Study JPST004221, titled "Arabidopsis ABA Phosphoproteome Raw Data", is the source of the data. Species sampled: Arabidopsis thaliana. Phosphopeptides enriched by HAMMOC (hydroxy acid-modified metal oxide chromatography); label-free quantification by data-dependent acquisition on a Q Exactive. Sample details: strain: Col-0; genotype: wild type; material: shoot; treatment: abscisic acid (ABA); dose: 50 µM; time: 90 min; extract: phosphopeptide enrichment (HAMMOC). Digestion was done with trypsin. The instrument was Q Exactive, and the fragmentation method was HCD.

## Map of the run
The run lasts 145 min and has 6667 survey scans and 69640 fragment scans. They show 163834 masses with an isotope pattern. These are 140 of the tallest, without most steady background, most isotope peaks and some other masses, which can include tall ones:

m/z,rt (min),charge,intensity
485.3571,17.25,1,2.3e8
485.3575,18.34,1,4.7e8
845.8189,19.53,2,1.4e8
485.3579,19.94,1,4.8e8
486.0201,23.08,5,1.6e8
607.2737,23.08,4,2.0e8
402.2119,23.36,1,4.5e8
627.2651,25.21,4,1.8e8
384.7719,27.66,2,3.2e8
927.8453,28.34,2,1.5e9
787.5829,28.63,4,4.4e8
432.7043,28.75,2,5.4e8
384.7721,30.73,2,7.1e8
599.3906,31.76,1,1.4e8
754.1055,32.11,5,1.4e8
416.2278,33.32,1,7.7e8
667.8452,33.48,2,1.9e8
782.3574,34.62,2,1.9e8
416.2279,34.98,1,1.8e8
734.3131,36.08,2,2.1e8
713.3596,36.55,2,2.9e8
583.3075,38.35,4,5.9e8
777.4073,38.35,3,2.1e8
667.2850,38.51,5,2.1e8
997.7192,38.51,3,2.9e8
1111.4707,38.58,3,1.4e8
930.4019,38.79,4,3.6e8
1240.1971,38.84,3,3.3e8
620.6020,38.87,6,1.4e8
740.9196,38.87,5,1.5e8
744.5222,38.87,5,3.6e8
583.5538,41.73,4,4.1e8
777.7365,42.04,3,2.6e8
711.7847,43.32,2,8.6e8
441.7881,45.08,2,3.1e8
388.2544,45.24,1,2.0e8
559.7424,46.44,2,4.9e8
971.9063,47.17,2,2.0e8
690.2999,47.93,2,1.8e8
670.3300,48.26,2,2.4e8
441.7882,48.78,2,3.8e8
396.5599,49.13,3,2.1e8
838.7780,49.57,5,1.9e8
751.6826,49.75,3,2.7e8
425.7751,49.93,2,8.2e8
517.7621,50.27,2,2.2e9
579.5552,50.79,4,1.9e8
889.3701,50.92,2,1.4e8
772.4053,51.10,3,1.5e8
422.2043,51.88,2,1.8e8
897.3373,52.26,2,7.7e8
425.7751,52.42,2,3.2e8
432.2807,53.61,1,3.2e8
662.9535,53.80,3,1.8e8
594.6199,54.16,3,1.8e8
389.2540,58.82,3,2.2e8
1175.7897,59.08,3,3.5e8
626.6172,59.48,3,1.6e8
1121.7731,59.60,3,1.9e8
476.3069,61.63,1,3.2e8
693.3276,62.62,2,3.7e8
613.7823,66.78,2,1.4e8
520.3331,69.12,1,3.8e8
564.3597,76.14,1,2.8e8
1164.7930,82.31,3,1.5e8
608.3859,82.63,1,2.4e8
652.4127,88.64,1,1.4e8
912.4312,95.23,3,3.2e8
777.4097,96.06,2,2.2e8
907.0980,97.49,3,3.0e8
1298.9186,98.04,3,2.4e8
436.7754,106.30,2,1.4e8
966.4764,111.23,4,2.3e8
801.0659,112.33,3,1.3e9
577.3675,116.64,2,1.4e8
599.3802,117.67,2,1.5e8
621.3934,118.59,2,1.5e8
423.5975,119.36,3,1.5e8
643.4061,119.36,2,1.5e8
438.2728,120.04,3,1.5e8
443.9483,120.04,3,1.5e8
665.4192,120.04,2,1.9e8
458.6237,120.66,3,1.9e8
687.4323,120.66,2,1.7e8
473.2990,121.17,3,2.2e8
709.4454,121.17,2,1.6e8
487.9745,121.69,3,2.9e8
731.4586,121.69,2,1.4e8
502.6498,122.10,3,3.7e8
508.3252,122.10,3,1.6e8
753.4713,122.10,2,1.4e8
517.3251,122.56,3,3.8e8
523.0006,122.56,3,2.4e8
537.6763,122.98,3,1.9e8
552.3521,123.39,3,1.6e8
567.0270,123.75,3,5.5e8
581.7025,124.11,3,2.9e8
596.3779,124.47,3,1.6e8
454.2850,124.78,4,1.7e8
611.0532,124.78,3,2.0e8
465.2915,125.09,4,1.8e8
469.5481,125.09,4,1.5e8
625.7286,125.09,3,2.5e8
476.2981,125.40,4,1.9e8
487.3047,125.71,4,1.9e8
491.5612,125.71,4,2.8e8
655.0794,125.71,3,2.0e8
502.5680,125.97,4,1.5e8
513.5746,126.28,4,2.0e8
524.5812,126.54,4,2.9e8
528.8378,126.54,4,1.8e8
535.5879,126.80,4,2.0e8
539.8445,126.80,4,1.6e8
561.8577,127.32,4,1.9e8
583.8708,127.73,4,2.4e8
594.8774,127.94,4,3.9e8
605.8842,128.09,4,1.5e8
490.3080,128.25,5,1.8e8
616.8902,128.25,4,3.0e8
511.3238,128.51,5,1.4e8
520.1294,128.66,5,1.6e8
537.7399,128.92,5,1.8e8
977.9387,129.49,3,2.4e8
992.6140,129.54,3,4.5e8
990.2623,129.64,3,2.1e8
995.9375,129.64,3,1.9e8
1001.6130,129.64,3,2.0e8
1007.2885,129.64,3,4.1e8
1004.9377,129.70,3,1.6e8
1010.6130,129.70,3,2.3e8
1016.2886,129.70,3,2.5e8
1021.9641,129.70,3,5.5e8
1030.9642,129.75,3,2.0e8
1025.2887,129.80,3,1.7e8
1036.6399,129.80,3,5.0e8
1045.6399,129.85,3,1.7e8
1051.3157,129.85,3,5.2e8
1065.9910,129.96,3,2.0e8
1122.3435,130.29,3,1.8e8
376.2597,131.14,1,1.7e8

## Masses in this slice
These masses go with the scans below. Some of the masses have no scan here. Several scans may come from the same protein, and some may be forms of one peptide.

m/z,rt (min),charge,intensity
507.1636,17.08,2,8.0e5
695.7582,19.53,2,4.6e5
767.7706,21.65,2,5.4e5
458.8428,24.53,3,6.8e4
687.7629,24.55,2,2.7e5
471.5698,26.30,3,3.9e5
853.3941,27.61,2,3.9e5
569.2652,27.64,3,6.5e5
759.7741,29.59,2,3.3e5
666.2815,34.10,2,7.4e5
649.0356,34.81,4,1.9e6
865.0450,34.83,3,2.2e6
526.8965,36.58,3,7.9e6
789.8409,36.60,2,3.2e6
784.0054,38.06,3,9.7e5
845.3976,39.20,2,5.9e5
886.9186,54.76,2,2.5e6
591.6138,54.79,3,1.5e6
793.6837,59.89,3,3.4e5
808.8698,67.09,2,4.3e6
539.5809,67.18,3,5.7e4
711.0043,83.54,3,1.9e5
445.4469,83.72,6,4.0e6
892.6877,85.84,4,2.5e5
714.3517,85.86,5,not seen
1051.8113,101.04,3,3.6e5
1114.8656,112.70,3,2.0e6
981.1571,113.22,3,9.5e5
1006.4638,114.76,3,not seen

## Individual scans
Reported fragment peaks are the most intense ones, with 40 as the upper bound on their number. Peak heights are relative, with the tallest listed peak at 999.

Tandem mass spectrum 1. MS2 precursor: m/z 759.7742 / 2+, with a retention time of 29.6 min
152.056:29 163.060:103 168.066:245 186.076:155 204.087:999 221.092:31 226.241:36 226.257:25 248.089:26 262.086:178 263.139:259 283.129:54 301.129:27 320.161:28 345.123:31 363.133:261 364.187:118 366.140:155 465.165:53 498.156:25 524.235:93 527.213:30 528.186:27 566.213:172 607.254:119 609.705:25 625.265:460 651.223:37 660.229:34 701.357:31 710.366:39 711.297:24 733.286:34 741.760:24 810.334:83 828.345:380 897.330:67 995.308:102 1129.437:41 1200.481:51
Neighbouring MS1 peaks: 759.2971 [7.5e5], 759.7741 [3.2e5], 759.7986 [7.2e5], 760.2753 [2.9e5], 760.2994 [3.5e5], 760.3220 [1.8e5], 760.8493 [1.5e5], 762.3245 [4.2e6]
First choice: YHGHSMS[Phospho]DPGSTY, probability 25%; else YHGHS[Phospho]MSDPGSTY, probability 20%
From: Pyruvate dehydrogenase E1 component subunit alpha-2, mitochondrial (IAR4, Q8H1Y0) (or a close relative), if the peptide is right
Ion assignments for the leading candidate: {"283.129": "y2", "301.129": "b2", "498.156": "b8²⁺", "524.235": "y5", "609.705": "y11²⁺", "660.229": "b12-H2O²⁺", "897.330": "b8-H3PO4", "995.308": "b8"}

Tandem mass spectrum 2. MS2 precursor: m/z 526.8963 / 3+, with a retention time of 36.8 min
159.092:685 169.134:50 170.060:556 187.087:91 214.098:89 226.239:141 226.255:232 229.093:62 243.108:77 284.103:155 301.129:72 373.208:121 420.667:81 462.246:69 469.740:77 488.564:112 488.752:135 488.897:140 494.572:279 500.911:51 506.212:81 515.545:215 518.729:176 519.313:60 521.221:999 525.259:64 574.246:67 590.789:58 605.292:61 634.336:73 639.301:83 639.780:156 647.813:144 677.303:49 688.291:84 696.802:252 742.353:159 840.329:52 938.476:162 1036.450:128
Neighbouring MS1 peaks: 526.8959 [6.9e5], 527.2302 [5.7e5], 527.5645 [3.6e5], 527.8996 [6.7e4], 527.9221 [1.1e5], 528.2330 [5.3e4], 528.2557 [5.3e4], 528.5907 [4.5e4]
First choice: WNNQPVHS[Phospho]YPEK, probability 99%
From: TBC1 domain family member 15 (At5g52580, F4KG91)
Ion assignments: {"159.092": "W immonium", "229.093": "internal NN", "243.108": "internal NQ", "284.103": "b2-NH3", "301.129": "b2", "373.208": "y3", "420.667": "y6²⁺", "462.246": "internal QPVH", "469.740": "y8-H3PO4²⁺", "518.729": "y8²⁺", "521.221": "precursor-NH3³⁺", "574.246": "y9-NH3²⁺", "590.789": "y10-H3PO4²⁺", "605.292": "y5-H3PO4", "639.780": "y10²⁺", "647.813": "y11-H3PO4²⁺", "688.291": "y11-NH3²⁺", "696.802": "y11²⁺", "742.353": "y6-H3PO4", "840.329": "y6", "938.476": "y8-H3PO4", "1036.450": "y8"}

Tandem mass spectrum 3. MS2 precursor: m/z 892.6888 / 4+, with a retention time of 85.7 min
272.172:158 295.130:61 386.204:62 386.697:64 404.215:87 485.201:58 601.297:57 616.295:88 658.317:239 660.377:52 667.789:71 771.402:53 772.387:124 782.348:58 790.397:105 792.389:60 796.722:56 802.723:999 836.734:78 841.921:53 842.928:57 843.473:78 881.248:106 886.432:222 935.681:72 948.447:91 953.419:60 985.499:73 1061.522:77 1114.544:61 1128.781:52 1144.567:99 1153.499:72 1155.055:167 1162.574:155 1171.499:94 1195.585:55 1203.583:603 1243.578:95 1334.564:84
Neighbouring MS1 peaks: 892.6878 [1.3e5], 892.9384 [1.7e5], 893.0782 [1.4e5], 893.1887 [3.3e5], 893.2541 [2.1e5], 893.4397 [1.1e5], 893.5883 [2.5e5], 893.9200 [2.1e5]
First choice: DGSGSVLGFQLTPPGDQQTVSTSTGEITHHEEKK, probability 60%
From: Starch synthase 1, chloroplastic/amyloplastic (SS1, Q9FNF2), if the peptide is right
Ion assignments: {"485.201": "b6-H2O", "616.295": "b7", "792.389": "y14²⁺", "802.723": "y22³⁺", "841.921": "y15²⁺", "948.447": "b10", "1061.522": "b11", "1144.567": "b12-H2O", "1155.055": "y21²⁺", "1162.574": "b12", "1203.583": "y22²⁺"}

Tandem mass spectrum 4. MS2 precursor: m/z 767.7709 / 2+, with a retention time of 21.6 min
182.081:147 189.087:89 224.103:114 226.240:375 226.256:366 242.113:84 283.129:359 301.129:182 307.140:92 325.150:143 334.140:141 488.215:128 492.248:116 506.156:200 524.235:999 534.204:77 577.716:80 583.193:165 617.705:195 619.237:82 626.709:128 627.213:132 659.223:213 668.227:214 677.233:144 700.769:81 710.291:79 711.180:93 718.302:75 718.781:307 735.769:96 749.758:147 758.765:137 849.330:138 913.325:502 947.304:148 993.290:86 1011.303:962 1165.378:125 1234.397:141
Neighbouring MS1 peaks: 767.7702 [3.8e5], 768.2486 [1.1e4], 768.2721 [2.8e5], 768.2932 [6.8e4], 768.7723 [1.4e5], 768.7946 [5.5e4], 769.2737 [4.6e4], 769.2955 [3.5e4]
First choice: YHGHS[Phospho]M[Oxidation]SDPGSTY, probability 65%; else YHGHSM[Oxidation]S[Phospho]DPGSTY, probability 15%
From: Pyruvate dehydrogenase E1 component subunit alpha-2, mitochondrial (IAR4, Q8H1Y0) (or a close relative), if the peptide is right
Ion assignments for the leading candidate: {"182.081": "y1", "189.087": "internal ST", "224.103": "internal PGS-H2O", "242.113": "internal PGS", "283.129": "y2", "301.129": "b2", "506.156": "b8²⁺", "524.235": "y5", "534.204": "b10-H3PO4²⁺", "577.716": "b11-H3PO4²⁺", "583.193": "b10²⁺", "617.705": "y11²⁺", "626.709": "b11²⁺", "627.213": "b11²⁺ M+1", "668.227": "b12-H2O²⁺", "677.233": "b12²⁺", "718.781": "precursor-H3PO4²⁺", "735.769": "precursor-CH4SO²⁺", "758.765": "precursor-H2O²⁺", "913.325": "b8-H3PO4", "947.304": "b8-CH4SO", "993.290": "b8-H2O", "1011.303": "b8", "1165.378": "b10"}

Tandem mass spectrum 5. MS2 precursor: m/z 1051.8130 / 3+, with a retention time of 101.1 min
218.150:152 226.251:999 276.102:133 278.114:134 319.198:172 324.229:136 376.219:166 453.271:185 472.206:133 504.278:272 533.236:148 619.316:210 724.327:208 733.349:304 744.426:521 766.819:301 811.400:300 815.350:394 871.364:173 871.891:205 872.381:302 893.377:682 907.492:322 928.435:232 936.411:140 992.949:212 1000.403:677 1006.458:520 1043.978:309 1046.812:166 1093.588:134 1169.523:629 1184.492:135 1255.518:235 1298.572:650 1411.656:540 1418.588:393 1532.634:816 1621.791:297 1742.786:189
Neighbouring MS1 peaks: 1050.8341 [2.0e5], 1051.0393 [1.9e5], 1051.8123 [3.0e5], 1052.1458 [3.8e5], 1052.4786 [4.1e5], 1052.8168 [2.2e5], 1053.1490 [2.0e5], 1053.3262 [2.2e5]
First choice: HQDTLEM[Oxidation]EPSAYNPIIEYLC[Carbamidomethyl]NN[Deamidated]GQTAK, probability 95%
From: Large ribosomal subunit protein mL102 (rPPR5) (At2g37230, Q9ZUU3)
Ion assignments: {"218.150": "y2", "278.114": "internal YN", "319.198": "y3", "324.229": "internal PII", "453.271": "internal PIIE", "504.278": "y5", "533.236": "internal PSAYN", "724.327": "b6", "733.349": "y7", "766.819": "b13²⁺", "811.400": "y14²⁺", "815.350": "b14²⁺", "871.364": "b7", "871.891": "b15²⁺", "893.377": "y8", "928.435": "b16²⁺", "936.411": "b8-CH4SO", "992.949": "b17²⁺", "1000.403": "b8", "1006.458": "y9", "1169.523": "y10", "1184.492": "b10", "1255.518": "b11", "1298.572": "y11", "1411.656": "y12", "1418.588": "b12", "1532.634": "b13", "1621.791": "y14", "1742.786": "b15"}

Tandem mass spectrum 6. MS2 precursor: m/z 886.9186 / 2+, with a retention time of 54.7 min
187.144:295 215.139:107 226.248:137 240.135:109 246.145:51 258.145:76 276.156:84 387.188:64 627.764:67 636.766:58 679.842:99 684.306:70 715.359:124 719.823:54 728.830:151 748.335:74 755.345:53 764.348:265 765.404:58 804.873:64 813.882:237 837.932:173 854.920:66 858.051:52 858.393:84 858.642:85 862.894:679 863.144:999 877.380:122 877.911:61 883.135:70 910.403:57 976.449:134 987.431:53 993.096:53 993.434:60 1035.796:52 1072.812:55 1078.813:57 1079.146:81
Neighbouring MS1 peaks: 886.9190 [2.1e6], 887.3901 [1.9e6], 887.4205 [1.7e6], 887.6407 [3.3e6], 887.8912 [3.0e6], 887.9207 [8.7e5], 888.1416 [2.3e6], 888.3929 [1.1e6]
First choice: RSKS[Phospho]ELEGM[Oxidation]ASIAAVGA, probability 40%; else RS[Phospho]KSELEGM[Oxidation]ASIAAVGA, probability 30%; else RSKSELEGM[Oxidation]AS[Phospho]IAAVGA, probability 20%
From: At2g32150/F22D22.10 (At2g32150, Q9SKY5)
Ion assignments for the leading candidate: {"246.145": "y3", "627.764": "b11-H2O²⁺", "636.766": "b11²⁺", "679.842": "b13-H3PO4²⁺", "684.306": "b12-H2O²⁺", "715.359": "b14-H3PO4²⁺", "719.823": "b13-H2O²⁺", "728.830": "b13²⁺", "755.345": "b14-H2O²⁺", "764.348": "b14²⁺", "804.873": "b15-H2O²⁺", "813.882": "b15²⁺", "837.932": "precursor-H3PO4²⁺", "854.920": "precursor-CH4SO²⁺", "877.911": "precursor-H2O²⁺", "910.403": "b7"}

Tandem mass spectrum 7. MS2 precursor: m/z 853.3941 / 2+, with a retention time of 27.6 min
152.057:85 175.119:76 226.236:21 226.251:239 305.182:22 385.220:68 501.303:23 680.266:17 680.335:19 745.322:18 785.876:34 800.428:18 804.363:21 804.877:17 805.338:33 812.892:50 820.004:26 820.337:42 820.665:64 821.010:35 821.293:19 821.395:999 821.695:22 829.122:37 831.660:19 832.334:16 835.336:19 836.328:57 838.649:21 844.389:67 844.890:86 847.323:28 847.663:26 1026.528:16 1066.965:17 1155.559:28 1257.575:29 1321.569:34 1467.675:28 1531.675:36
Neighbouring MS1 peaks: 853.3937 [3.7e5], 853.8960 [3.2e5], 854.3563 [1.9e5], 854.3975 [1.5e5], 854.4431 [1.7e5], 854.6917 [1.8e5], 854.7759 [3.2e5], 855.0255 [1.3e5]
First choice: RIDTQVSPEEM[Oxidation]NDR, probability 90%
From: Dihydroxy-acid dehydratase, chloroplastic (DHAD, Q9LIR4)
Ion assignments: {"175.119": "y1", "385.220": "b3", "680.266": "y5", "800.428": "b7", "821.395": "precursor-CH4SO²⁺", "844.389": "precursor-H2O²⁺", "844.890": "precursor-H2O²⁺ M+1", "1026.528": "b9", "1155.559": "b10", "1257.575": "y11-CH4SO", "1321.569": "y11", "1467.675": "b13-CH4SO", "1531.675": "b13"}

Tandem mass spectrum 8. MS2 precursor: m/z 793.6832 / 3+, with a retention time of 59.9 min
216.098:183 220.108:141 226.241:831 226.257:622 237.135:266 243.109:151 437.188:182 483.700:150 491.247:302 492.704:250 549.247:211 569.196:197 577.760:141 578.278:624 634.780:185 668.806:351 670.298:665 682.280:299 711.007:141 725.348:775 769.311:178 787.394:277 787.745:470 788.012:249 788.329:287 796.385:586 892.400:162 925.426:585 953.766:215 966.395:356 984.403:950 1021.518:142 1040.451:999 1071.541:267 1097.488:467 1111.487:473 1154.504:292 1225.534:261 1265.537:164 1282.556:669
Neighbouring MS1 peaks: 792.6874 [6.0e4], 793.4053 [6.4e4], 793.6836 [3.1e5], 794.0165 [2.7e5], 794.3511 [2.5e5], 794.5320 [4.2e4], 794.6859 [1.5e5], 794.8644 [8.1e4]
First choice: DNDSHISSQIGNADEAFSSQEK, probability 99%
From: Uncharacterized protein AT4g26190 (F20B18.300, Q9SZJ0)
Ion assignments: {"216.098": "internal SQ", "243.109": "internal GNA", "483.700": "b9-H2O²⁺", "491.247": "y4", "492.704": "b9²⁺", "549.247": "b10²⁺", "569.196": "b5", "577.760": "b11²⁺", "578.278": "y5", "634.780": "b12²⁺", "670.298": "b13²⁺", "682.280": "b6", "725.348": "y6", "769.311": "b7", "788.012": "precursor-NH3³⁺", "796.385": "y7", "925.426": "y8", "966.395": "b9-H2O", "984.403": "b9", "1040.451": "y9", "1097.488": "b10", "1111.487": "y10", "1154.504": "b11", "1225.534": "y11", "1265.537": "y12-NH3", "1282.556": "y12"}

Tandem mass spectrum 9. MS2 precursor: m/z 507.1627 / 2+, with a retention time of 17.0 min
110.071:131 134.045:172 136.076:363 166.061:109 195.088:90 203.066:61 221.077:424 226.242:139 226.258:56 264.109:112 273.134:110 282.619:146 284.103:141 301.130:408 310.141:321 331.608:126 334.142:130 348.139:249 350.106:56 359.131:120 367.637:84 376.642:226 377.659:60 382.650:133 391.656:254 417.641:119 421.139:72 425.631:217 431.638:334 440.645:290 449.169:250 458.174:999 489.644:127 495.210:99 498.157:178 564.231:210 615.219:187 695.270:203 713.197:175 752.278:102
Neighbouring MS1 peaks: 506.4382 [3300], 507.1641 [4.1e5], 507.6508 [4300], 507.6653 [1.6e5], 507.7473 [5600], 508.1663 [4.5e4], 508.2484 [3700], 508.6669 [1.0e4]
First choice: YHGHS[Phospho]MSD, probability 99%
From: Pyruvate dehydrogenase E1 component subunit alpha-2, mitochondrial (IAR4, Q8H1Y0) (or a close relative)
Ion assignments: {"110.071": "H immonium", "134.045": "y1", "136.076": "Y immonium", "195.088": "internal HG", "203.066": "y2-H2O", "221.077": "y2", "273.134": "a2", "282.619": "b5-H3PO4²⁺", "301.130": "b2", "331.608": "b5²⁺", "348.139": "b6-H3PO4²⁺", "376.642": "y7-H3PO4²⁺", "391.656": "b7-H3PO4²⁺", "421.139": "y4-H3PO4", "425.631": "y7²⁺", "431.638": "b7-H2O²⁺", "440.645": "b7²⁺", "458.174": "precursor-H3PO4²⁺", "495.210": "b4", "498.157": "precursor-H2O²⁺", "564.231": "b5-H3PO4", "615.219": "y6-H3PO4", "695.270": "b6-H3PO4", "713.197": "y6", "752.278": "y7-H3PO4"}

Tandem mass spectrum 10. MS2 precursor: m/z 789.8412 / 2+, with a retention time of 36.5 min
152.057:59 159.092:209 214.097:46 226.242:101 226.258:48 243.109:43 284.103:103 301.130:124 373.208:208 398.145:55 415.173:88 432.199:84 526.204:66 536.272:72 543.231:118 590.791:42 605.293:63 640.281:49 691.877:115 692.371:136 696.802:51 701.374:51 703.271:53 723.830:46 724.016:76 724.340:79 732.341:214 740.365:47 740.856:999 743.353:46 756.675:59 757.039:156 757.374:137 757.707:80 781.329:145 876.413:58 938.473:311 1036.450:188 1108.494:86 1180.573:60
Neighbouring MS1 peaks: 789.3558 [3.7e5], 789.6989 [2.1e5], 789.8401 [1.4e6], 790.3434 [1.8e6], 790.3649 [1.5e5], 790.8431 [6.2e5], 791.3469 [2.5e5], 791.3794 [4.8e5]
Same neutral mass as scan 2, at another charge and at about the same time. Shared peaks include that scan's b2, y3, y8 and y11²⁺.
First choice: WNNQPVHS[Phospho]YPEK, probability 99%
From: TBC1 domain family member 15 (At5g52580, F4KG91)
Ion assignments: {"159.092": "W immonium", "243.109": "internal NQ", "284.103": "b2-NH3", "301.130": "b2", "373.208": "y3", "398.145": "b3-NH3", "415.173": "b3", "526.204": "b4-NH3", "536.272": "y4", "543.231": "b4", "590.791": "y10-H3PO4²⁺", "605.293": "y5-H3PO4", "640.281": "b5", "696.802": "y11²⁺", "703.271": "y5", "740.856": "precursor-H3PO4²⁺", "781.329": "precursor-NH3²⁺", "876.413": "b7", "938.473": "y8-H3PO4", "1036.450": "y8", "1108.494": "b9-H3PO4", "1180.573": "y10-H3PO4"}

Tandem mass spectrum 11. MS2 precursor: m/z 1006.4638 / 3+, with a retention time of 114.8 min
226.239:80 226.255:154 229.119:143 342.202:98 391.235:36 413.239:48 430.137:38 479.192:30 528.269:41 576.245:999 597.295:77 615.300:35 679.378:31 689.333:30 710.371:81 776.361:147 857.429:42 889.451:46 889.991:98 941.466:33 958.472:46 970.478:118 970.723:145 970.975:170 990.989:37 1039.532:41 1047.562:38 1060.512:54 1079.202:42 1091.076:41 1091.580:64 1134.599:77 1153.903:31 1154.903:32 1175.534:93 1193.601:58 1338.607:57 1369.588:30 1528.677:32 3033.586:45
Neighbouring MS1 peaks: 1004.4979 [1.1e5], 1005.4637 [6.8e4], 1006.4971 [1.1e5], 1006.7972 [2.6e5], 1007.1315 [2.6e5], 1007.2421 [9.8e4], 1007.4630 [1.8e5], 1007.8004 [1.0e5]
First choice: DLIADSIETVM[Oxidation]SAQWYDGNISIPGC[Carbamidomethyl]DK isolated at M+3, probability 75%; else DLIADSIETVM[Oxidation]SAQ[Deamidated]WYDGNISIPGC[Carbamidomethyl]DK isolated at M+2, probability 20%; else DLIADSIETVMSAQW[Oxidation]YDGNISIPGC[Carbamidomethyl]DK isolated at M+3, probability 5%
From: Dihydroxy-acid dehydratase, chloroplastic (DHAD, Q9LIR4)
Ion assignments for the leading candidate: {"229.119": "b2", "342.202": "b3", "413.239": "b4", "430.137": "internal PGC[Carbamidomethyl]D", "479.192": "y4", "528.269": "b5", "576.245": "y5", "597.295": "b6-H2O", "615.300": "b6", "689.333": "y6", "710.371": "b7-H2O", "776.361": "y7", "857.429": "b8", "889.451": "y8", "958.472": "b9", "1039.532": "b10-H2O", "1060.512": "y10", "1175.534": "y11", "1338.607": "y12"}

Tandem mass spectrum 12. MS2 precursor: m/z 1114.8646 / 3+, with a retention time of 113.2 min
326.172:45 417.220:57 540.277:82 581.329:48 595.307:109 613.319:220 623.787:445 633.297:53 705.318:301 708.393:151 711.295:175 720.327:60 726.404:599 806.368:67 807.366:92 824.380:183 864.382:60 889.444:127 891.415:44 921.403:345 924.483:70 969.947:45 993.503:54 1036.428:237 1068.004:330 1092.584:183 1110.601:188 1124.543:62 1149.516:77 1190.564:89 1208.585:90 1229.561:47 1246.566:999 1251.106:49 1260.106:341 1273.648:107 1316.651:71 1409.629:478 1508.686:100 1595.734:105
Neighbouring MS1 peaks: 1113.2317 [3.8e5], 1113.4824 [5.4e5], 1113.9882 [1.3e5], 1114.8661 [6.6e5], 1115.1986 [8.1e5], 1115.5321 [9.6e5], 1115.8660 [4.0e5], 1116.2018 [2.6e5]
First choice: TLSS[Phospho]LELPSSLPVASGQSVYPLDGGSSSENQR, probability 50%; else TLS[Phospho]SLELPSSLPVASGQSVYPLDGGSSSENQR, probability 35%; else T[Phospho]LSSLELPSSLPVASGQSVYPLDGGSSSENQR, probability 15%
From: TBC1 domain family member 15 (At5g52580, F4KG91)
Ion assignments for the leading candidate: {"326.172": "internal PLD", "417.220": "y3", "540.277": "internal PVASGQ", "581.329": "internal PSSLPV", "613.319": "b6-H3PO4", "623.787": "y12²⁺", "633.297": "y5", "705.318": "y13²⁺", "711.295": "b6", "720.327": "y6", "726.404": "b7-H3PO4", "806.368": "b7-H2O", "807.366": "y7", "824.380": "b7", "864.382": "y8", "921.403": "y9", "969.947": "y19²⁺", "1036.428": "y10", "1068.004": "y21²⁺", "1110.601": "b11-H3PO4", "1124.543": "y22²⁺", "1149.516": "y11", "1190.564": "b11-H2O", "1208.585": "b11", "1246.566": "y12", "1251.106": "y25-H2O²⁺", "1260.106": "y25²⁺", "1316.651": "y26²⁺", "1409.629": "y13", "1508.686": "y14", "1595.734": "y15"}

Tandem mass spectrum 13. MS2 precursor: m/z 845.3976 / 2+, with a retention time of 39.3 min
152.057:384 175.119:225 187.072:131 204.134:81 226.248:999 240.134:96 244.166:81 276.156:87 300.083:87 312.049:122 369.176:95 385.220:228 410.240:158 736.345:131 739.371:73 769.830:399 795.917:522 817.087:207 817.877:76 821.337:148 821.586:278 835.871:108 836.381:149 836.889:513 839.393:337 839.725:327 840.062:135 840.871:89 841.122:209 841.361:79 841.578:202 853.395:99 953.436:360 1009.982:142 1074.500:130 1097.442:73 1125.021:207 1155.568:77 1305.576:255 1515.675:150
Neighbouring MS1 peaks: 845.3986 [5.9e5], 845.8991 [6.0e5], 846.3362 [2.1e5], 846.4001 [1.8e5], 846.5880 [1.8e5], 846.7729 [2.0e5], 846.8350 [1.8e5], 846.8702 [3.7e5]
Relative to scan 7, this peptide measures about 15.99 Da lighter. Recurring here: that scan's b3, b10 and y1. Shifted by that mass: scan 7's b13 to 1515.675, y11 to 1305.576.
First choice: RIDTQVSPEEMNDR, probability 60%
From: Dihydroxy-acid dehydratase, chloroplastic (DHAD, Q9LIR4), if the peptide is right
Ion assignments: {"175.119": "y1", "385.220": "b3", "836.889": "precursor-NH3²⁺", "1155.568": "b10", "1305.576": "y11", "1515.675": "b13"}

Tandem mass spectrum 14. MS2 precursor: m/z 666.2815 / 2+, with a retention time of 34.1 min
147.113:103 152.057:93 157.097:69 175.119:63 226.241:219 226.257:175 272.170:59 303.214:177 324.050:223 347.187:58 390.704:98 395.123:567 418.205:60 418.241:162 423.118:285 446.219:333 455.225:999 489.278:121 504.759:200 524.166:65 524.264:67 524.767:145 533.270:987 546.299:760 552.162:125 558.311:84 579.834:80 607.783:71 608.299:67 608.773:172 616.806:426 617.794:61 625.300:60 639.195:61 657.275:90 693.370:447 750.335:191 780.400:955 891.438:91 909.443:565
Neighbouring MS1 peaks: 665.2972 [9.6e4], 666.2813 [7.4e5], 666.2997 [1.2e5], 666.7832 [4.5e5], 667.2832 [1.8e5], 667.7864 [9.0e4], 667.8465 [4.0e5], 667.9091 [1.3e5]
First choice: DC[Trioxidation]GVESFGADRK, probability 90%
From: Pyruvate dehydrogenase E1 component subunit alpha-2, mitochondrial (IAR4, Q8H1Y0)
Ion assignments: {"147.113": "y1", "157.097": "internal GV", "303.214": "y2", "324.050": "b3", "347.187": "y6²⁺", "390.704": "y7²⁺", "395.123": "a4", "418.241": "y3", "423.118": "b4", "446.219": "y8-H2O²⁺", "455.225": "y8²⁺", "489.278": "y4", "504.759": "y9²⁺", "524.166": "a5", "524.264": "y10-H2O²⁺", "533.270": "y10²⁺", "546.299": "y5", "552.162": "b5", "608.773": "y11²⁺", "639.195": "b6", "657.275": "precursor-H2O²⁺", "693.370": "y6", "780.400": "y7", "891.438": "y8-H2O", "909.443": "y8"}

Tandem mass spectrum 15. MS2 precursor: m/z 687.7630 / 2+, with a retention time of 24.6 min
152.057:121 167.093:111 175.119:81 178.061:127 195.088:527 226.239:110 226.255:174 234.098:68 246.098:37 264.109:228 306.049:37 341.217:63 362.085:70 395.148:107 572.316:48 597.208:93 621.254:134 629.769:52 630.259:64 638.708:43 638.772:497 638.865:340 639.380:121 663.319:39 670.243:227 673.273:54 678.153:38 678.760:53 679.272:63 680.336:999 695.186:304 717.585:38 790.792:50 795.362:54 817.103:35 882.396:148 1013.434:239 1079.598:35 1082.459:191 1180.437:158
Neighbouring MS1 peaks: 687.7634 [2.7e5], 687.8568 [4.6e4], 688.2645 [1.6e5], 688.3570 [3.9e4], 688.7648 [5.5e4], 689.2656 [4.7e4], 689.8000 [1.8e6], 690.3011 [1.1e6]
First choice: GHS[Phospho]MSDPGSTYR, probability 99%
From: Pyruvate dehydrogenase E1 component subunit alpha-2, mitochondrial (IAR4, Q8H1Y0) (or a close relative)
Ion assignments: {"167.093": "a2", "175.119": "y1", "195.088": "b2", "264.109": "b3-H3PO4", "362.085": "b3", "395.148": "b4-H3PO4", "597.208": "b6-H3PO4", "638.772": "precursor-H3PO4²⁺", "678.760": "precursor-H2O²⁺", "680.336": "y6", "695.186": "b6", "795.362": "y7", "882.396": "y8", "1013.434": "y9", "1082.459": "y10-H3PO4", "1180.437": "y10"}

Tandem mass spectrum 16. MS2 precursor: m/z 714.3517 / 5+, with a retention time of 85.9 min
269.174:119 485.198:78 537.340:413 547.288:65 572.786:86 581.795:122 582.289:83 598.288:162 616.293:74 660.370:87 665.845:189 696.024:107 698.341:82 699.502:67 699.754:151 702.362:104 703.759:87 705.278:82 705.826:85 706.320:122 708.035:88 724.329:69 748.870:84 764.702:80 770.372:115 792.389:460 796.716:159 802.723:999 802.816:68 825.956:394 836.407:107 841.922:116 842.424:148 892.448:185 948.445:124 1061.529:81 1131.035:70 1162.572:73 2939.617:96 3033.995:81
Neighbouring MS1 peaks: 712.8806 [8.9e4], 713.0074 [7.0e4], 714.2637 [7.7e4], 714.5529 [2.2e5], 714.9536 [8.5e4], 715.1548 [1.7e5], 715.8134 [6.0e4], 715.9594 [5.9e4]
First choice: DGSGSVLGFQLTPPGDQQTVSTSTGEITHHEEKK, probability 90%
From: Starch synthase 1, chloroplastic/amyloplastic (SS1, Q9FNF2)
Ion assignments: {"485.198": "b6-H2O", "598.288": "b7-H2O", "616.293": "b7", "698.341": "y12²⁺", "748.870": "y13²⁺", "770.372": "y21³⁺", "792.389": "y14²⁺", "802.723": "y22³⁺", "836.407": "y23³⁺", "841.922": "y15²⁺", "842.424": "y15²⁺ M+1", "892.448": "y16²⁺", "948.445": "b10", "1061.529": "b11", "1162.572": "b12"}

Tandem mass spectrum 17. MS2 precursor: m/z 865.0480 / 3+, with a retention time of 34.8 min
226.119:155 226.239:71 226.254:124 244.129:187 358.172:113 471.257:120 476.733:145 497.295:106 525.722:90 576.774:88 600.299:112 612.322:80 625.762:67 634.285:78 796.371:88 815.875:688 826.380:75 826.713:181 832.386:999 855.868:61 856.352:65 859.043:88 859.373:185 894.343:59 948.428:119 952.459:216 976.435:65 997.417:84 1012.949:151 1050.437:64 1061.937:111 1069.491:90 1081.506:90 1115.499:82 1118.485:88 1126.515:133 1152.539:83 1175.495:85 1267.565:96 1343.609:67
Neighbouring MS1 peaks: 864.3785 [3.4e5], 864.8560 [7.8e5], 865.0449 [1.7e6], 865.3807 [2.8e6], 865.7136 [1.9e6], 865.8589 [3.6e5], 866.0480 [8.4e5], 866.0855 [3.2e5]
First choice: DKNIESNQDALDAEGVS[Phospho]DDGHKR, probability 99%
From: Uncharacterized protein AT4g26190 (F20B18.300, Q9SZJ0)
Ion assignments: {"226.119": "b2-H2O", "244.129": "b2", "358.172": "b3", "471.257": "b4", "476.733": "y9-H3PO4²⁺", "497.295": "y4", "525.722": "y9²⁺", "576.774": "y11-H3PO4²⁺", "600.299": "b5", "612.322": "y5", "625.762": "y11²⁺", "634.285": "y12-H3PO4²⁺", "796.371": "y7-H3PO4", "832.386": "precursor-H3PO4³⁺", "859.043": "precursor-H2O³⁺", "859.373": "precursor-NH3³⁺", "894.343": "y7", "948.428": "y18-H3PO4²⁺", "952.459": "y9-H3PO4", "997.417": "y18²⁺", "1012.949": "y19-H3PO4²⁺", "1050.437": "y9", "1061.937": "y19²⁺", "1069.491": "y20-H3PO4²⁺", "1081.506": "y10-H3PO4", "1115.499": "b10", "1118.485": "y20²⁺", "1126.515": "y21-H3PO4²⁺", "1152.539": "y11-H3PO4", "1175.495": "y21²⁺", "1267.565": "y12-H3PO4", "1343.609": "b12"}

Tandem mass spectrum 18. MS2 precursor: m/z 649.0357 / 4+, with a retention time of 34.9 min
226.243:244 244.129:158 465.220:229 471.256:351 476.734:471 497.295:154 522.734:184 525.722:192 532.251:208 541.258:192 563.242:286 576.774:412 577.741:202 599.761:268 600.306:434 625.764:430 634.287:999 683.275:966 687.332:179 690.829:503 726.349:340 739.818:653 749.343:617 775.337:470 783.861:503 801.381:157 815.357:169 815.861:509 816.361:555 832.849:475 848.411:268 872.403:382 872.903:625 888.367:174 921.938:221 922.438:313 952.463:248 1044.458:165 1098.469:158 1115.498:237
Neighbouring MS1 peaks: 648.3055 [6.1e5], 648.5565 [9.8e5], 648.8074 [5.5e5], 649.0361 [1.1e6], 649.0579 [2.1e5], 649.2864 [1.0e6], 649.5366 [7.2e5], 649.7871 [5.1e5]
The same neutral mass as scan 17, at another charge and at about the same time. The peaks in common include scan 17's b2, b4, b10, y4, y9²⁺ and y11²⁺.
First choice: DKNIESNQDALDAEGVS[Phospho]DDGHKR, probability 99%
From: Uncharacterized protein AT4g26190 (F20B18.300, Q9SZJ0)
Ion assignments: {"244.129": "b2", "465.220": "b8²⁺", "471.256": "b4", "476.734": "y9-H3PO4²⁺", "497.295": "y4", "522.734": "b9²⁺", "525.722": "y9²⁺", "541.258": "y10-H3PO4²⁺", "576.774": "y11-H3PO4²⁺", "625.764": "y11²⁺", "634.287": "y12-H3PO4²⁺", "683.275": "y12²⁺", "687.332": "b6", "690.829": "y13-H3PO4²⁺", "726.349": "y14-H3PO4²⁺", "739.818": "y13²⁺", "775.337": "y14²⁺", "783.861": "y15-H3PO4²⁺", "801.381": "b7", "832.849": "y15²⁺", "888.367": "y16-NH3²⁺", "952.463": "y9-H3PO4", "1044.458": "b9", "1098.469": "b10-NH3", "1115.498": "b10"}

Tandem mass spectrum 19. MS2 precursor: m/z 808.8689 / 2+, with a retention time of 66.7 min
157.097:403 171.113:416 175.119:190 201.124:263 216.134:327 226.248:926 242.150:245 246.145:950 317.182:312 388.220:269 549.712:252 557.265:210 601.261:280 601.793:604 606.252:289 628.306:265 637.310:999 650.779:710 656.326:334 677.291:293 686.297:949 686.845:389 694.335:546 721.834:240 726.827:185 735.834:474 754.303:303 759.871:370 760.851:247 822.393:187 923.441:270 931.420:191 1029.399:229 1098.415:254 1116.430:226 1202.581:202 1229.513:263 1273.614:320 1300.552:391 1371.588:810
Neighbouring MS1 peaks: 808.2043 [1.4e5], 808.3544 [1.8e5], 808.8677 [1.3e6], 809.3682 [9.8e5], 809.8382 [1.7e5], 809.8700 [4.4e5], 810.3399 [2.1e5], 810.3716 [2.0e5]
First choice: SKS[Phospho]ELEGM[Oxidation]ASIAAVGA, probability 95%
From: At2g32150/F22D22.10 (At2g32150, Q9SKY5)
Ion assignments: {"157.097": "internal VG", "171.113": "internal AV", "201.124": "internal SI", "216.134": "b2", "242.150": "internal AAV", "246.145": "y3", "317.182": "y4", "388.220": "y5", "549.712": "b10-H2O²⁺", "601.793": "b12-H3PO4²⁺", "606.252": "b11-H2O²⁺", "637.310": "b13-H3PO4²⁺", "650.779": "b12²⁺", "656.326": "b6-H3PO4", "677.291": "b13-H2O²⁺", "686.297": "b13²⁺", "686.845": "b14-H3PO4²⁺", "726.827": "b14-H2O²⁺", "735.834": "b14²⁺", "754.303": "b6", "931.420": "b9-H3PO4", "1029.399": "b9", "1098.415": "b10-H2O", "1116.430": "b10", "1202.581": "b12-H3PO4", "1229.513": "b11", "1273.614": "b13-H3PO4", "1300.552": "b12", "1371.588": "b13"}

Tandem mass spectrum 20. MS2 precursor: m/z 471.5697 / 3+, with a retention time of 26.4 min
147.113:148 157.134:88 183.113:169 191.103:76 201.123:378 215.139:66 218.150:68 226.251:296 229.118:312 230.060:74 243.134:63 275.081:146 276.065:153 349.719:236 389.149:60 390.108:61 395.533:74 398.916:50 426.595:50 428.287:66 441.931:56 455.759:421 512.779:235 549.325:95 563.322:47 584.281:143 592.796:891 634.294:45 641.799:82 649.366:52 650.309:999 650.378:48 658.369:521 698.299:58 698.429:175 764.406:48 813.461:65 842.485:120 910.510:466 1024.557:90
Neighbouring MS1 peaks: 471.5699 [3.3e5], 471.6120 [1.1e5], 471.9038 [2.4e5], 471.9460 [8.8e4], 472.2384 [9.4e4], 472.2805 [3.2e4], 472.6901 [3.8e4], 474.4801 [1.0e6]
First choice: LDC[Carbamidomethyl]NPDNRPLAK, probability 99%
From: Thioredoxin F1, chloroplastic (At3g02730, Q9XFH8)
Ion assignments: {"147.113": "y1", "201.123": "a2", "218.150": "y2", "229.118": "b2", "275.081": "internal C[Carbamidomethyl]N", "276.065": "internal DC[Carbamidomethyl]", "349.719": "y6²⁺", "389.149": "b3", "390.108": "internal DC[Carbamidomethyl]N", "395.533": "y10³⁺", "428.287": "y4", "455.759": "y8²⁺", "512.779": "y9²⁺", "584.281": "y10-NH3²⁺", "592.796": "y10²⁺", "641.799": "y11-NH3²⁺", "650.309": "y11²⁺", "698.429": "y6", "813.461": "y7", "910.510": "y8", "1024.557": "y9"}

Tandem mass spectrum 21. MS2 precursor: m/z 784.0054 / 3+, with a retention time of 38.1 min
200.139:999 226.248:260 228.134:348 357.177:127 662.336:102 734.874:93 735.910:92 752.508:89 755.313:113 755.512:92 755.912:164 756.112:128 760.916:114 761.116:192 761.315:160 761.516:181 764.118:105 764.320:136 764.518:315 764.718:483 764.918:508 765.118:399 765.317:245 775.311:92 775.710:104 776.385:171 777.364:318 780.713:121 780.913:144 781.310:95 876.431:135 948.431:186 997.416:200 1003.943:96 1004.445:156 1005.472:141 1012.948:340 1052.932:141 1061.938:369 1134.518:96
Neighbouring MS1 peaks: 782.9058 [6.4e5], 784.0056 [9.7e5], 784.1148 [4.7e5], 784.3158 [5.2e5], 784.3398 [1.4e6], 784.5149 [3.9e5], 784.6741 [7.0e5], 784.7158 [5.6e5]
Against scan 17, the neutral mass is about 243.13 Da lighter. Recurring here: that scan's y18²⁺ and y19²⁺. Shifted by that mass: that scan's b4 to 228.134 (b2 here), b5 to 357.177 (b3 here).
First choice: NIESNQDALDAEGVS[Phospho]DDGHKR, probability 55%
From: Uncharacterized protein AT4g26190 (F20B18.300, Q9SZJ0), if the peptide is right
Ion assignments: {"200.139": "a2", "228.134": "b2", "357.177": "b3", "948.431": "y18-H3PO4²⁺", "997.416": "y18²⁺", "1012.948": "y19-H3PO4²⁺", "1052.932": "y19-H2O²⁺", "1061.938": "y19²⁺"}

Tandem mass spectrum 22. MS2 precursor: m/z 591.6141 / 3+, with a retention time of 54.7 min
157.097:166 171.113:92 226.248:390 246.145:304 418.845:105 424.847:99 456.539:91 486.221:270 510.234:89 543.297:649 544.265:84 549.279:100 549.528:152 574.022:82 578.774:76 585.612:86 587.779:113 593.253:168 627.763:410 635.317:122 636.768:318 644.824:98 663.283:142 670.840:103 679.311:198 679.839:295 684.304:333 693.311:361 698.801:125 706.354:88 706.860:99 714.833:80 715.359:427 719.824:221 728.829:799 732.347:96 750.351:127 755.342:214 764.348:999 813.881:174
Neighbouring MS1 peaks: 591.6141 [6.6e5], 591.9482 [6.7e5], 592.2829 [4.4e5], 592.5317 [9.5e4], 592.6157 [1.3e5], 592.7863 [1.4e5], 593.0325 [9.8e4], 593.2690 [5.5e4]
First choice: RSKS[Phospho]ELEGM[Oxidation]ASIAAVGA, probability 50%; else RS[Phospho]KSELEGM[Oxidation]ASIAAVGA, probability 40%
From: At2g32150/F22D22.10 (At2g32150, Q9SKY5)
Ion assignments for the leading candidate: {"157.097": "internal VG", "171.113": "internal AV", "246.145": "y3", "544.265": "b10-H3PO4²⁺", "585.612": "precursor-H2O³⁺", "587.779": "b11-H3PO4²⁺", "593.253": "b10²⁺", "627.763": "b11-H2O²⁺", "636.768": "b11²⁺", "679.839": "b13-H3PO4²⁺", "684.304": "b12-H2O²⁺", "693.311": "b12²⁺", "715.359": "b14-H3PO4²⁺", "719.824": "b13-H2O²⁺", "728.829": "b13²⁺", "755.342": "b14-H2O²⁺", "764.348": "b14²⁺", "813.881": "b15²⁺"}

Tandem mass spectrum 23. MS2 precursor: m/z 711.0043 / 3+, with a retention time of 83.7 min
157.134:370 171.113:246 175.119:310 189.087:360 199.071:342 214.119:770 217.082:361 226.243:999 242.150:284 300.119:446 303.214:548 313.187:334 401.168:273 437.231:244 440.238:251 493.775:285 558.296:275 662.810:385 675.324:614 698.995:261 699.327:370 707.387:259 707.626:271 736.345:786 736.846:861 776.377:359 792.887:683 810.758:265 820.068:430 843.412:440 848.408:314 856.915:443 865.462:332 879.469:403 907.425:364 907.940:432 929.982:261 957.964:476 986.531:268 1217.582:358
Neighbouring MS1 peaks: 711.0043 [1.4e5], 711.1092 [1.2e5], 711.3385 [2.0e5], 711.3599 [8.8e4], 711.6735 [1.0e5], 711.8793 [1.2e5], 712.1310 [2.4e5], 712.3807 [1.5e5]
First choice: DTTTQLFSENN[Deamidated]GFGSIDKR, probability 90%
From: TBC1 domain family member 15 (At5g52580, F4KG91)
Ion assignments: {"175.119": "y1", "189.087": "a2", "199.071": "b2-H2O", "217.082": "b2", "242.150": "internal QL", "300.119": "b3-H2O", "303.214": "y2", "401.168": "b4-H2O", "440.238": "y8²⁺", "662.810": "y12²⁺", "736.345": "y13²⁺", "736.846": "y13²⁺ M+1", "792.887": "y14²⁺", "848.408": "y15-NH3²⁺", "856.915": "y15²⁺", "879.469": "y8", "957.964": "y17²⁺"}

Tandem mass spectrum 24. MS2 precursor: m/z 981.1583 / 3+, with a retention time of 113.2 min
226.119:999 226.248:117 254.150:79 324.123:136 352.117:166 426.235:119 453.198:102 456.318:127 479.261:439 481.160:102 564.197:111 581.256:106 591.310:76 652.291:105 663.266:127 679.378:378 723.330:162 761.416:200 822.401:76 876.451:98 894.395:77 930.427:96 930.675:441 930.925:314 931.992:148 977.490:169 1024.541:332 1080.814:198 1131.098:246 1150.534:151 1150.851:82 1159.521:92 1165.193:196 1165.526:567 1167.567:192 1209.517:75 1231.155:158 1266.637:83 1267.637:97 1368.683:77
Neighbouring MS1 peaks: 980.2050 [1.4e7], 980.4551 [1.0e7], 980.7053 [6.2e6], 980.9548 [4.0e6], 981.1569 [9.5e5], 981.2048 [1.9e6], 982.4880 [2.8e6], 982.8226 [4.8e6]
First choice: C[Trioxidation]SLETVNVSVGQVTEVDKDTFWPIVK, probability 40%
From: Thioredoxin F1, chloroplastic (At3g02730, Q9XFH8), if the peptide is right
Ion assignments: {"324.123": "a3", "352.117": "b3", "456.318": "y4", "481.160": "b4", "564.197": "b5-H2O", "663.266": "b6-H2O", "894.395": "b8", "1024.541": "y18²⁺", "1131.098": "y20²⁺", "1150.534": "b21²⁺", "1231.155": "y22²⁺"}

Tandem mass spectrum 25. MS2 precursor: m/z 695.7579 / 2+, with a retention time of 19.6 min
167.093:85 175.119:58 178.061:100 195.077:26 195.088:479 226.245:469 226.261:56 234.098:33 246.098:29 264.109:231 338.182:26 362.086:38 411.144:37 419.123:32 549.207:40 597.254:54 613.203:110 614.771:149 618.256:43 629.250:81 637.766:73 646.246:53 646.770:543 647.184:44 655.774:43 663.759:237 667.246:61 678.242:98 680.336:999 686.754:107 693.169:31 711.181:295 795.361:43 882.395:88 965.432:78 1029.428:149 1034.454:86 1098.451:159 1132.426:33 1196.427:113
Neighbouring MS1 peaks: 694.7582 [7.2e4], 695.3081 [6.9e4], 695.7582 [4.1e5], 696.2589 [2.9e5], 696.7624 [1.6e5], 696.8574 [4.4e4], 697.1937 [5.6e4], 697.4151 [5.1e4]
Compared with scan 15, this peptide measures about 15.99 Da heavier. The peaks in common include that scan's b2, b3, y1, y6, y7 and y8. Moved by the same mass: that scan's b6 to 711.181, y9 to 1029.428, y10 to 1196.427.
First choice: GHS[Phospho]M[Oxidation]SDPGSTYR, probability 99%
From: Pyruvate dehydrogenase E1 component subunit alpha-2, mitochondrial (IAR4, Q8H1Y0) (or a close relative)
Ion assignments: {"167.093": "a2", "175.119": "y1", "195.088": "b2", "264.109": "b3-H3PO4", "338.182": "y2", "362.086": "b3", "411.144": "b4-H3PO4", "613.203": "b6-H3PO4", "618.256": "y11-H3PO4²⁺", "646.770": "precursor-H3PO4²⁺", "647.184": "b6-CH4SO", "663.759": "precursor-CH4SO²⁺", "667.246": "y11²⁺", "680.336": "y6", "686.754": "precursor-H2O²⁺", "693.169": "b6-H2O", "711.181": "b6", "795.361": "y7", "882.395": "y8", "965.432": "y9-CH4SO", "1029.428": "y9", "1098.451": "y10-H3PO4", "1132.426": "y10-CH4SO", "1196.427": "y10"}

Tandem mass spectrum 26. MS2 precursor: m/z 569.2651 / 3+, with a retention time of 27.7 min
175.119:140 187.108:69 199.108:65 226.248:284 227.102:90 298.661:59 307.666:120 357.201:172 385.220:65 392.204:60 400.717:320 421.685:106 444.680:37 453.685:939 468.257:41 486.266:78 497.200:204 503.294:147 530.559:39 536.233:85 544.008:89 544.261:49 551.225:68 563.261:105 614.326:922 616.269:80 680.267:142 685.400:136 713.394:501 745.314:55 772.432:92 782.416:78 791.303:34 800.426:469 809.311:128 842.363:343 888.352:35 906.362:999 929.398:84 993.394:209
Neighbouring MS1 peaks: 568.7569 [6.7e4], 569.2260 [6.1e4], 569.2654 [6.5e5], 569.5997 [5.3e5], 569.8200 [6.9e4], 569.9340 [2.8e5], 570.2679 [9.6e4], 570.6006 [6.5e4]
The same neutral mass as scan 7, in a different charge state and at about the same time. The peaks in common include that scan's b3, b7, y1 and y5.
First choice: RIDTQVSPEEM[Oxidation]NDR, probability 99%
From: Dihydroxy-acid dehydratase, chloroplastic (DHAD, Q9LIR4)
Ion assignments: {"175.119": "y1", "187.108": "internal VS", "199.108": "internal PE-CO", "227.102": "internal PE", "298.661": "b5-H2O²⁺", "307.666": "b5²⁺", "357.201": "b6²⁺", "385.220": "b3", "392.204": "b7-NH3²⁺", "400.717": "b7²⁺", "421.685": "y7-CH4SO²⁺", "444.680": "y7-H2O²⁺", "453.685": "y7²⁺", "468.257": "b4-H2O", "486.266": "b4", "497.200": "y8²⁺", "551.225": "y4", "563.261": "precursor-H2O³⁺", "614.326": "b5", "616.269": "y5-CH4SO", "680.267": "y5", "685.400": "a6", "713.394": "b6", "745.314": "y6-CH4SO", "772.432": "a7", "782.416": "b7-H2O", "791.303": "y6-H2O", "800.426": "b7", "809.311": "y6", "842.363": "y7-CH4SO", "888.352": "y7-H2O", "906.362": "y7", "929.398": "y8-CH4SO", "993.394": "y8"}

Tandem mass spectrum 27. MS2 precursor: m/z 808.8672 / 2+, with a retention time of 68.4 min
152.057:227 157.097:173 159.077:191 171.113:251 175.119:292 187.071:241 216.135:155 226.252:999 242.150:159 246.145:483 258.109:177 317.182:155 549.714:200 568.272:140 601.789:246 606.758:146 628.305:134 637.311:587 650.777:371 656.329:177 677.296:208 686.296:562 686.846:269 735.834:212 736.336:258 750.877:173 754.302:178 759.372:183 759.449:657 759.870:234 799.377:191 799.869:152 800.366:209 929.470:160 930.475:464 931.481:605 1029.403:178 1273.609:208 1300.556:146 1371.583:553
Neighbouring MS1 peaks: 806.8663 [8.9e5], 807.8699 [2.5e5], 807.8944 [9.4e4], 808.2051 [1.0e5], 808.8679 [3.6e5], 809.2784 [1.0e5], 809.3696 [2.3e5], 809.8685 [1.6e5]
Same precursor as scan 19, but 2 min later. Shared peaks include that scan's b9, b12, b12²⁺, b13, b13²⁺, b14²⁺, y3 and y4.
First choice: SKS[Phospho]ELEGM[Oxidation]ASIAAVGA, probability 80%; else S[Phospho]KSELEGM[Oxidation]ASIAAVGA, probability 10%
From: At2g32150/F22D22.10 (At2g32150, Q9SKY5)
Ion assignments for the leading candidate: {"157.097": "internal VG", "159.077": "internal AS", "171.113": "internal AV", "187.071": "internal EG", "216.135": "b2", "242.150": "internal AAV", "246.145": "y3", "317.182": "y4", "549.714": "b10-H2O²⁺", "601.789": "b12-H3PO4²⁺", "606.758": "b11-NH3²⁺", "637.311": "b13-H3PO4²⁺", "650.777": "b12²⁺", "656.329": "b6-H3PO4", "677.296": "b13-H2O²⁺", "686.296": "b13²⁺", "686.846": "b14-H3PO4²⁺", "735.834": "b14²⁺", "736.336": "b14²⁺ M+1", "754.302": "b6", "759.870": "precursor-H3PO4²⁺", "799.869": "precursor-H2O²⁺", "800.366": "precursor-NH3²⁺", "1029.403": "b9", "1273.609": "b13-H3PO4", "1300.556": "b12", "1371.583": "b13"}

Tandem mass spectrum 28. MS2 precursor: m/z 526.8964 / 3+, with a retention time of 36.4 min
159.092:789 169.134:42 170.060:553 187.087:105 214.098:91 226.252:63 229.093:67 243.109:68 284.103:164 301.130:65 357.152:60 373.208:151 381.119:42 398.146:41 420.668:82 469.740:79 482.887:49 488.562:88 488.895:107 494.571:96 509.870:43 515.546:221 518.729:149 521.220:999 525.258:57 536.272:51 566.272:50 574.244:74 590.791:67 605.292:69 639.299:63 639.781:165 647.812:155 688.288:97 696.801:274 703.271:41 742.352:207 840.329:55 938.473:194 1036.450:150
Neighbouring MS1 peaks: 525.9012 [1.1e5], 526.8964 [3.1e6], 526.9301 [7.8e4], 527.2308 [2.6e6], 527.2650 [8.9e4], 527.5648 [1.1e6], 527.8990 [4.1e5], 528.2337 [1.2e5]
The same precursor as scan 2 and at about the same time. Recurring here: scan 2's b2, y3, y6, y6²⁺, y8, y8²⁺, y10²⁺ and y11²⁺.
First choice: WNNQPVHS[Phospho]YPEK, probability 99%
From: TBC1 domain family member 15 (At5g52580, F4KG91)
Ion assignments: {"159.092": "W immonium", "229.093": "internal NN", "243.109": "internal NQ", "284.103": "b2-NH3", "301.130": "b2", "357.152": "internal NNQ", "373.208": "y3", "398.146": "b3-NH3", "420.668": "y6²⁺", "469.740": "y8-H3PO4²⁺", "518.729": "y8²⁺", "521.220": "precursor-NH3³⁺", "536.272": "y4", "574.244": "y9-NH3²⁺", "590.791": "y10-H3PO4²⁺", "605.292": "y5-H3PO4", "639.781": "y10²⁺", "647.812": "y11-H3PO4²⁺", "688.288": "y11-NH3²⁺", "696.801": "y11²⁺", "703.271": "y5", "742.352": "y6-H3PO4", "840.329": "y6", "938.473": "y8-H3PO4", "1036.450": "y8"}

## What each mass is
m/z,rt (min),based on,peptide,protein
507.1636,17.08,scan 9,YHGHS[Phospho]MSD,IAR4 (or a close relative)
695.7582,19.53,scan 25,GHS[Phospho]M[Oxidation]SDPGSTYR,IAR4 (or a close relative)
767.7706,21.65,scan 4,YHGHS[Phospho]M[Oxidation]SDPGSTY (uncertain),"IAR4 (or a close relative), if the peptide is right"
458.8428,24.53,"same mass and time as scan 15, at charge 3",GHS[Phospho]MSDPGSTYR,IAR4 (or a close relative)
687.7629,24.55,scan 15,GHS[Phospho]MSDPGSTYR,IAR4 (or a close relative)
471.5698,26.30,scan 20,LDC[Carbamidomethyl]NPDNRPLAK,At3g02730
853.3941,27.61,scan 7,RIDTQVSPEEM[Oxidation]NDR,DHAD
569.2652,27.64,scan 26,RIDTQVSPEEM[Oxidation]NDR,DHAD
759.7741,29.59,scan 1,YHGHSMS[Phospho]DPGSTY (only a guess),"IAR4 (or a close relative), if the peptide is right"
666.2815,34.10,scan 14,DC[Trioxidation]GVESFGADRK,IAR4
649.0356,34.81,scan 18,DKNIESNQDALDAEGVS[Phospho]DDGHKR,F20B18.300
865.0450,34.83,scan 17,DKNIESNQDALDAEGVS[Phospho]DDGHKR,F20B18.300
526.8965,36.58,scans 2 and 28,WNNQPVHS[Phospho]YPEK,TBC1 domain family member 15 (F4KG91)
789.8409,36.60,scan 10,WNNQPVHS[Phospho]YPEK,TBC1 domain family member 15 (F4KG91)
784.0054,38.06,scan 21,NIESNQDALDAEGVS[Phospho]DDGHKR (uncertain),"F20B18.300, if the peptide is right"
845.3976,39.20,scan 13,RIDTQVSPEEMNDR (uncertain),"DHAD, if the peptide is right"
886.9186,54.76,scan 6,RSKS[Phospho]ELEGM[Oxidation]ASIAAVGA (site uncertain),At2g32150/F22D22.10 (Q9SKY5)
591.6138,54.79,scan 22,RSKS[Phospho]ELEGM[Oxidation]ASIAAVGA (site uncertain),At2g32150/F22D22.10 (Q9SKY5)
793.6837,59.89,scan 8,DNDSHISSQIGNADEAFSSQEK,F20B18.300
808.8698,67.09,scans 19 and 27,SKS[Phospho]ELEGM[Oxidation]ASIAAVGA,At2g32150/F22D22.10 (Q9SKY5)
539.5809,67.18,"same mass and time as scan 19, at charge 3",SKS[Phospho]ELEGM[Oxidation]ASIAAVGA,At2g32150/F22D22.10 (Q9SKY5)
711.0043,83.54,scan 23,DTTTQLFSENN[Deamidated]GFGSIDKR,TBC1 domain family member 15 (F4KG91)
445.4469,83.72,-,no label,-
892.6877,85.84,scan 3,DGSGSVLGFQLTPPGDQQTVSTSTGEITHHEEKK (uncertain),"SS1, if the peptide is right"
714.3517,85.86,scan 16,DGSGSVLGFQLTPPGDQQTVSTSTGEITHHEEKK,SS1
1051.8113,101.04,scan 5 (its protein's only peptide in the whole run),HQDTLEM[Oxidation]EPSAYNPIIEYLC[Carbamidomethyl]NN[Deamidated]GQTAK,At2g37230 (rests on one peptide)
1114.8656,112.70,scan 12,TLSS[Phospho]LELPSSLPVASGQSVYPLDGGSSSENQR (site uncertain),TBC1 domain family member 15 (F4KG91)
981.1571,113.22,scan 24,C[Trioxidation]SLETVNVSVGQVTEVDKDTFWPIVK (only a guess),"At3g02730, if the peptide is right"
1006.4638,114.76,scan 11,DLIADSIETVM[Oxidation]SAQWYDGNISIPGC[Carbamidomethyl]DK isolated at M+3 (modification uncertain),DHAD

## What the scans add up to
- Scans 2, 10, 12, 23 and 28: 3 peptides of TBC1 domain family member 15 (At5g52580, F4KG91). These scans cover residues 183-214 and 261-291 of its 690 residues.
- Scans 6, 19, 22 and 27: 2 peptides of At2g32150/F22D22.10 (At2g32150, Q9SKY5). These scans cover residues 247-263 of its 263 residues.
- Scans 7, 11 and 26: 2 peptides of Dihydroxy-acid dehydratase, chloroplastic (DHAD, Q9LIR4). These scans cover residues 149-175 and 561-574 of its 608 residues. Scan 13 may belong here too.
- Scans 8, 17 and 18: 2 peptides of Uncharacterized protein AT4g26190 (F20B18.300, Q9SZJ0). These scans cover residues 48-69 and 598-620 of its 1067 residues. Scan 21 may belong here too.
- Scans 9, 14, 15 and 25: 3 peptides of Pyruvate dehydrogenase E1 component subunit alpha-2, mitochondrial (IAR4, Q8H1Y0). These scans cover residues 292-305 and 375-386 of its 393 residues. 2 of the peptides could also come from a close relative. Scans 1 and 4 may belong here too.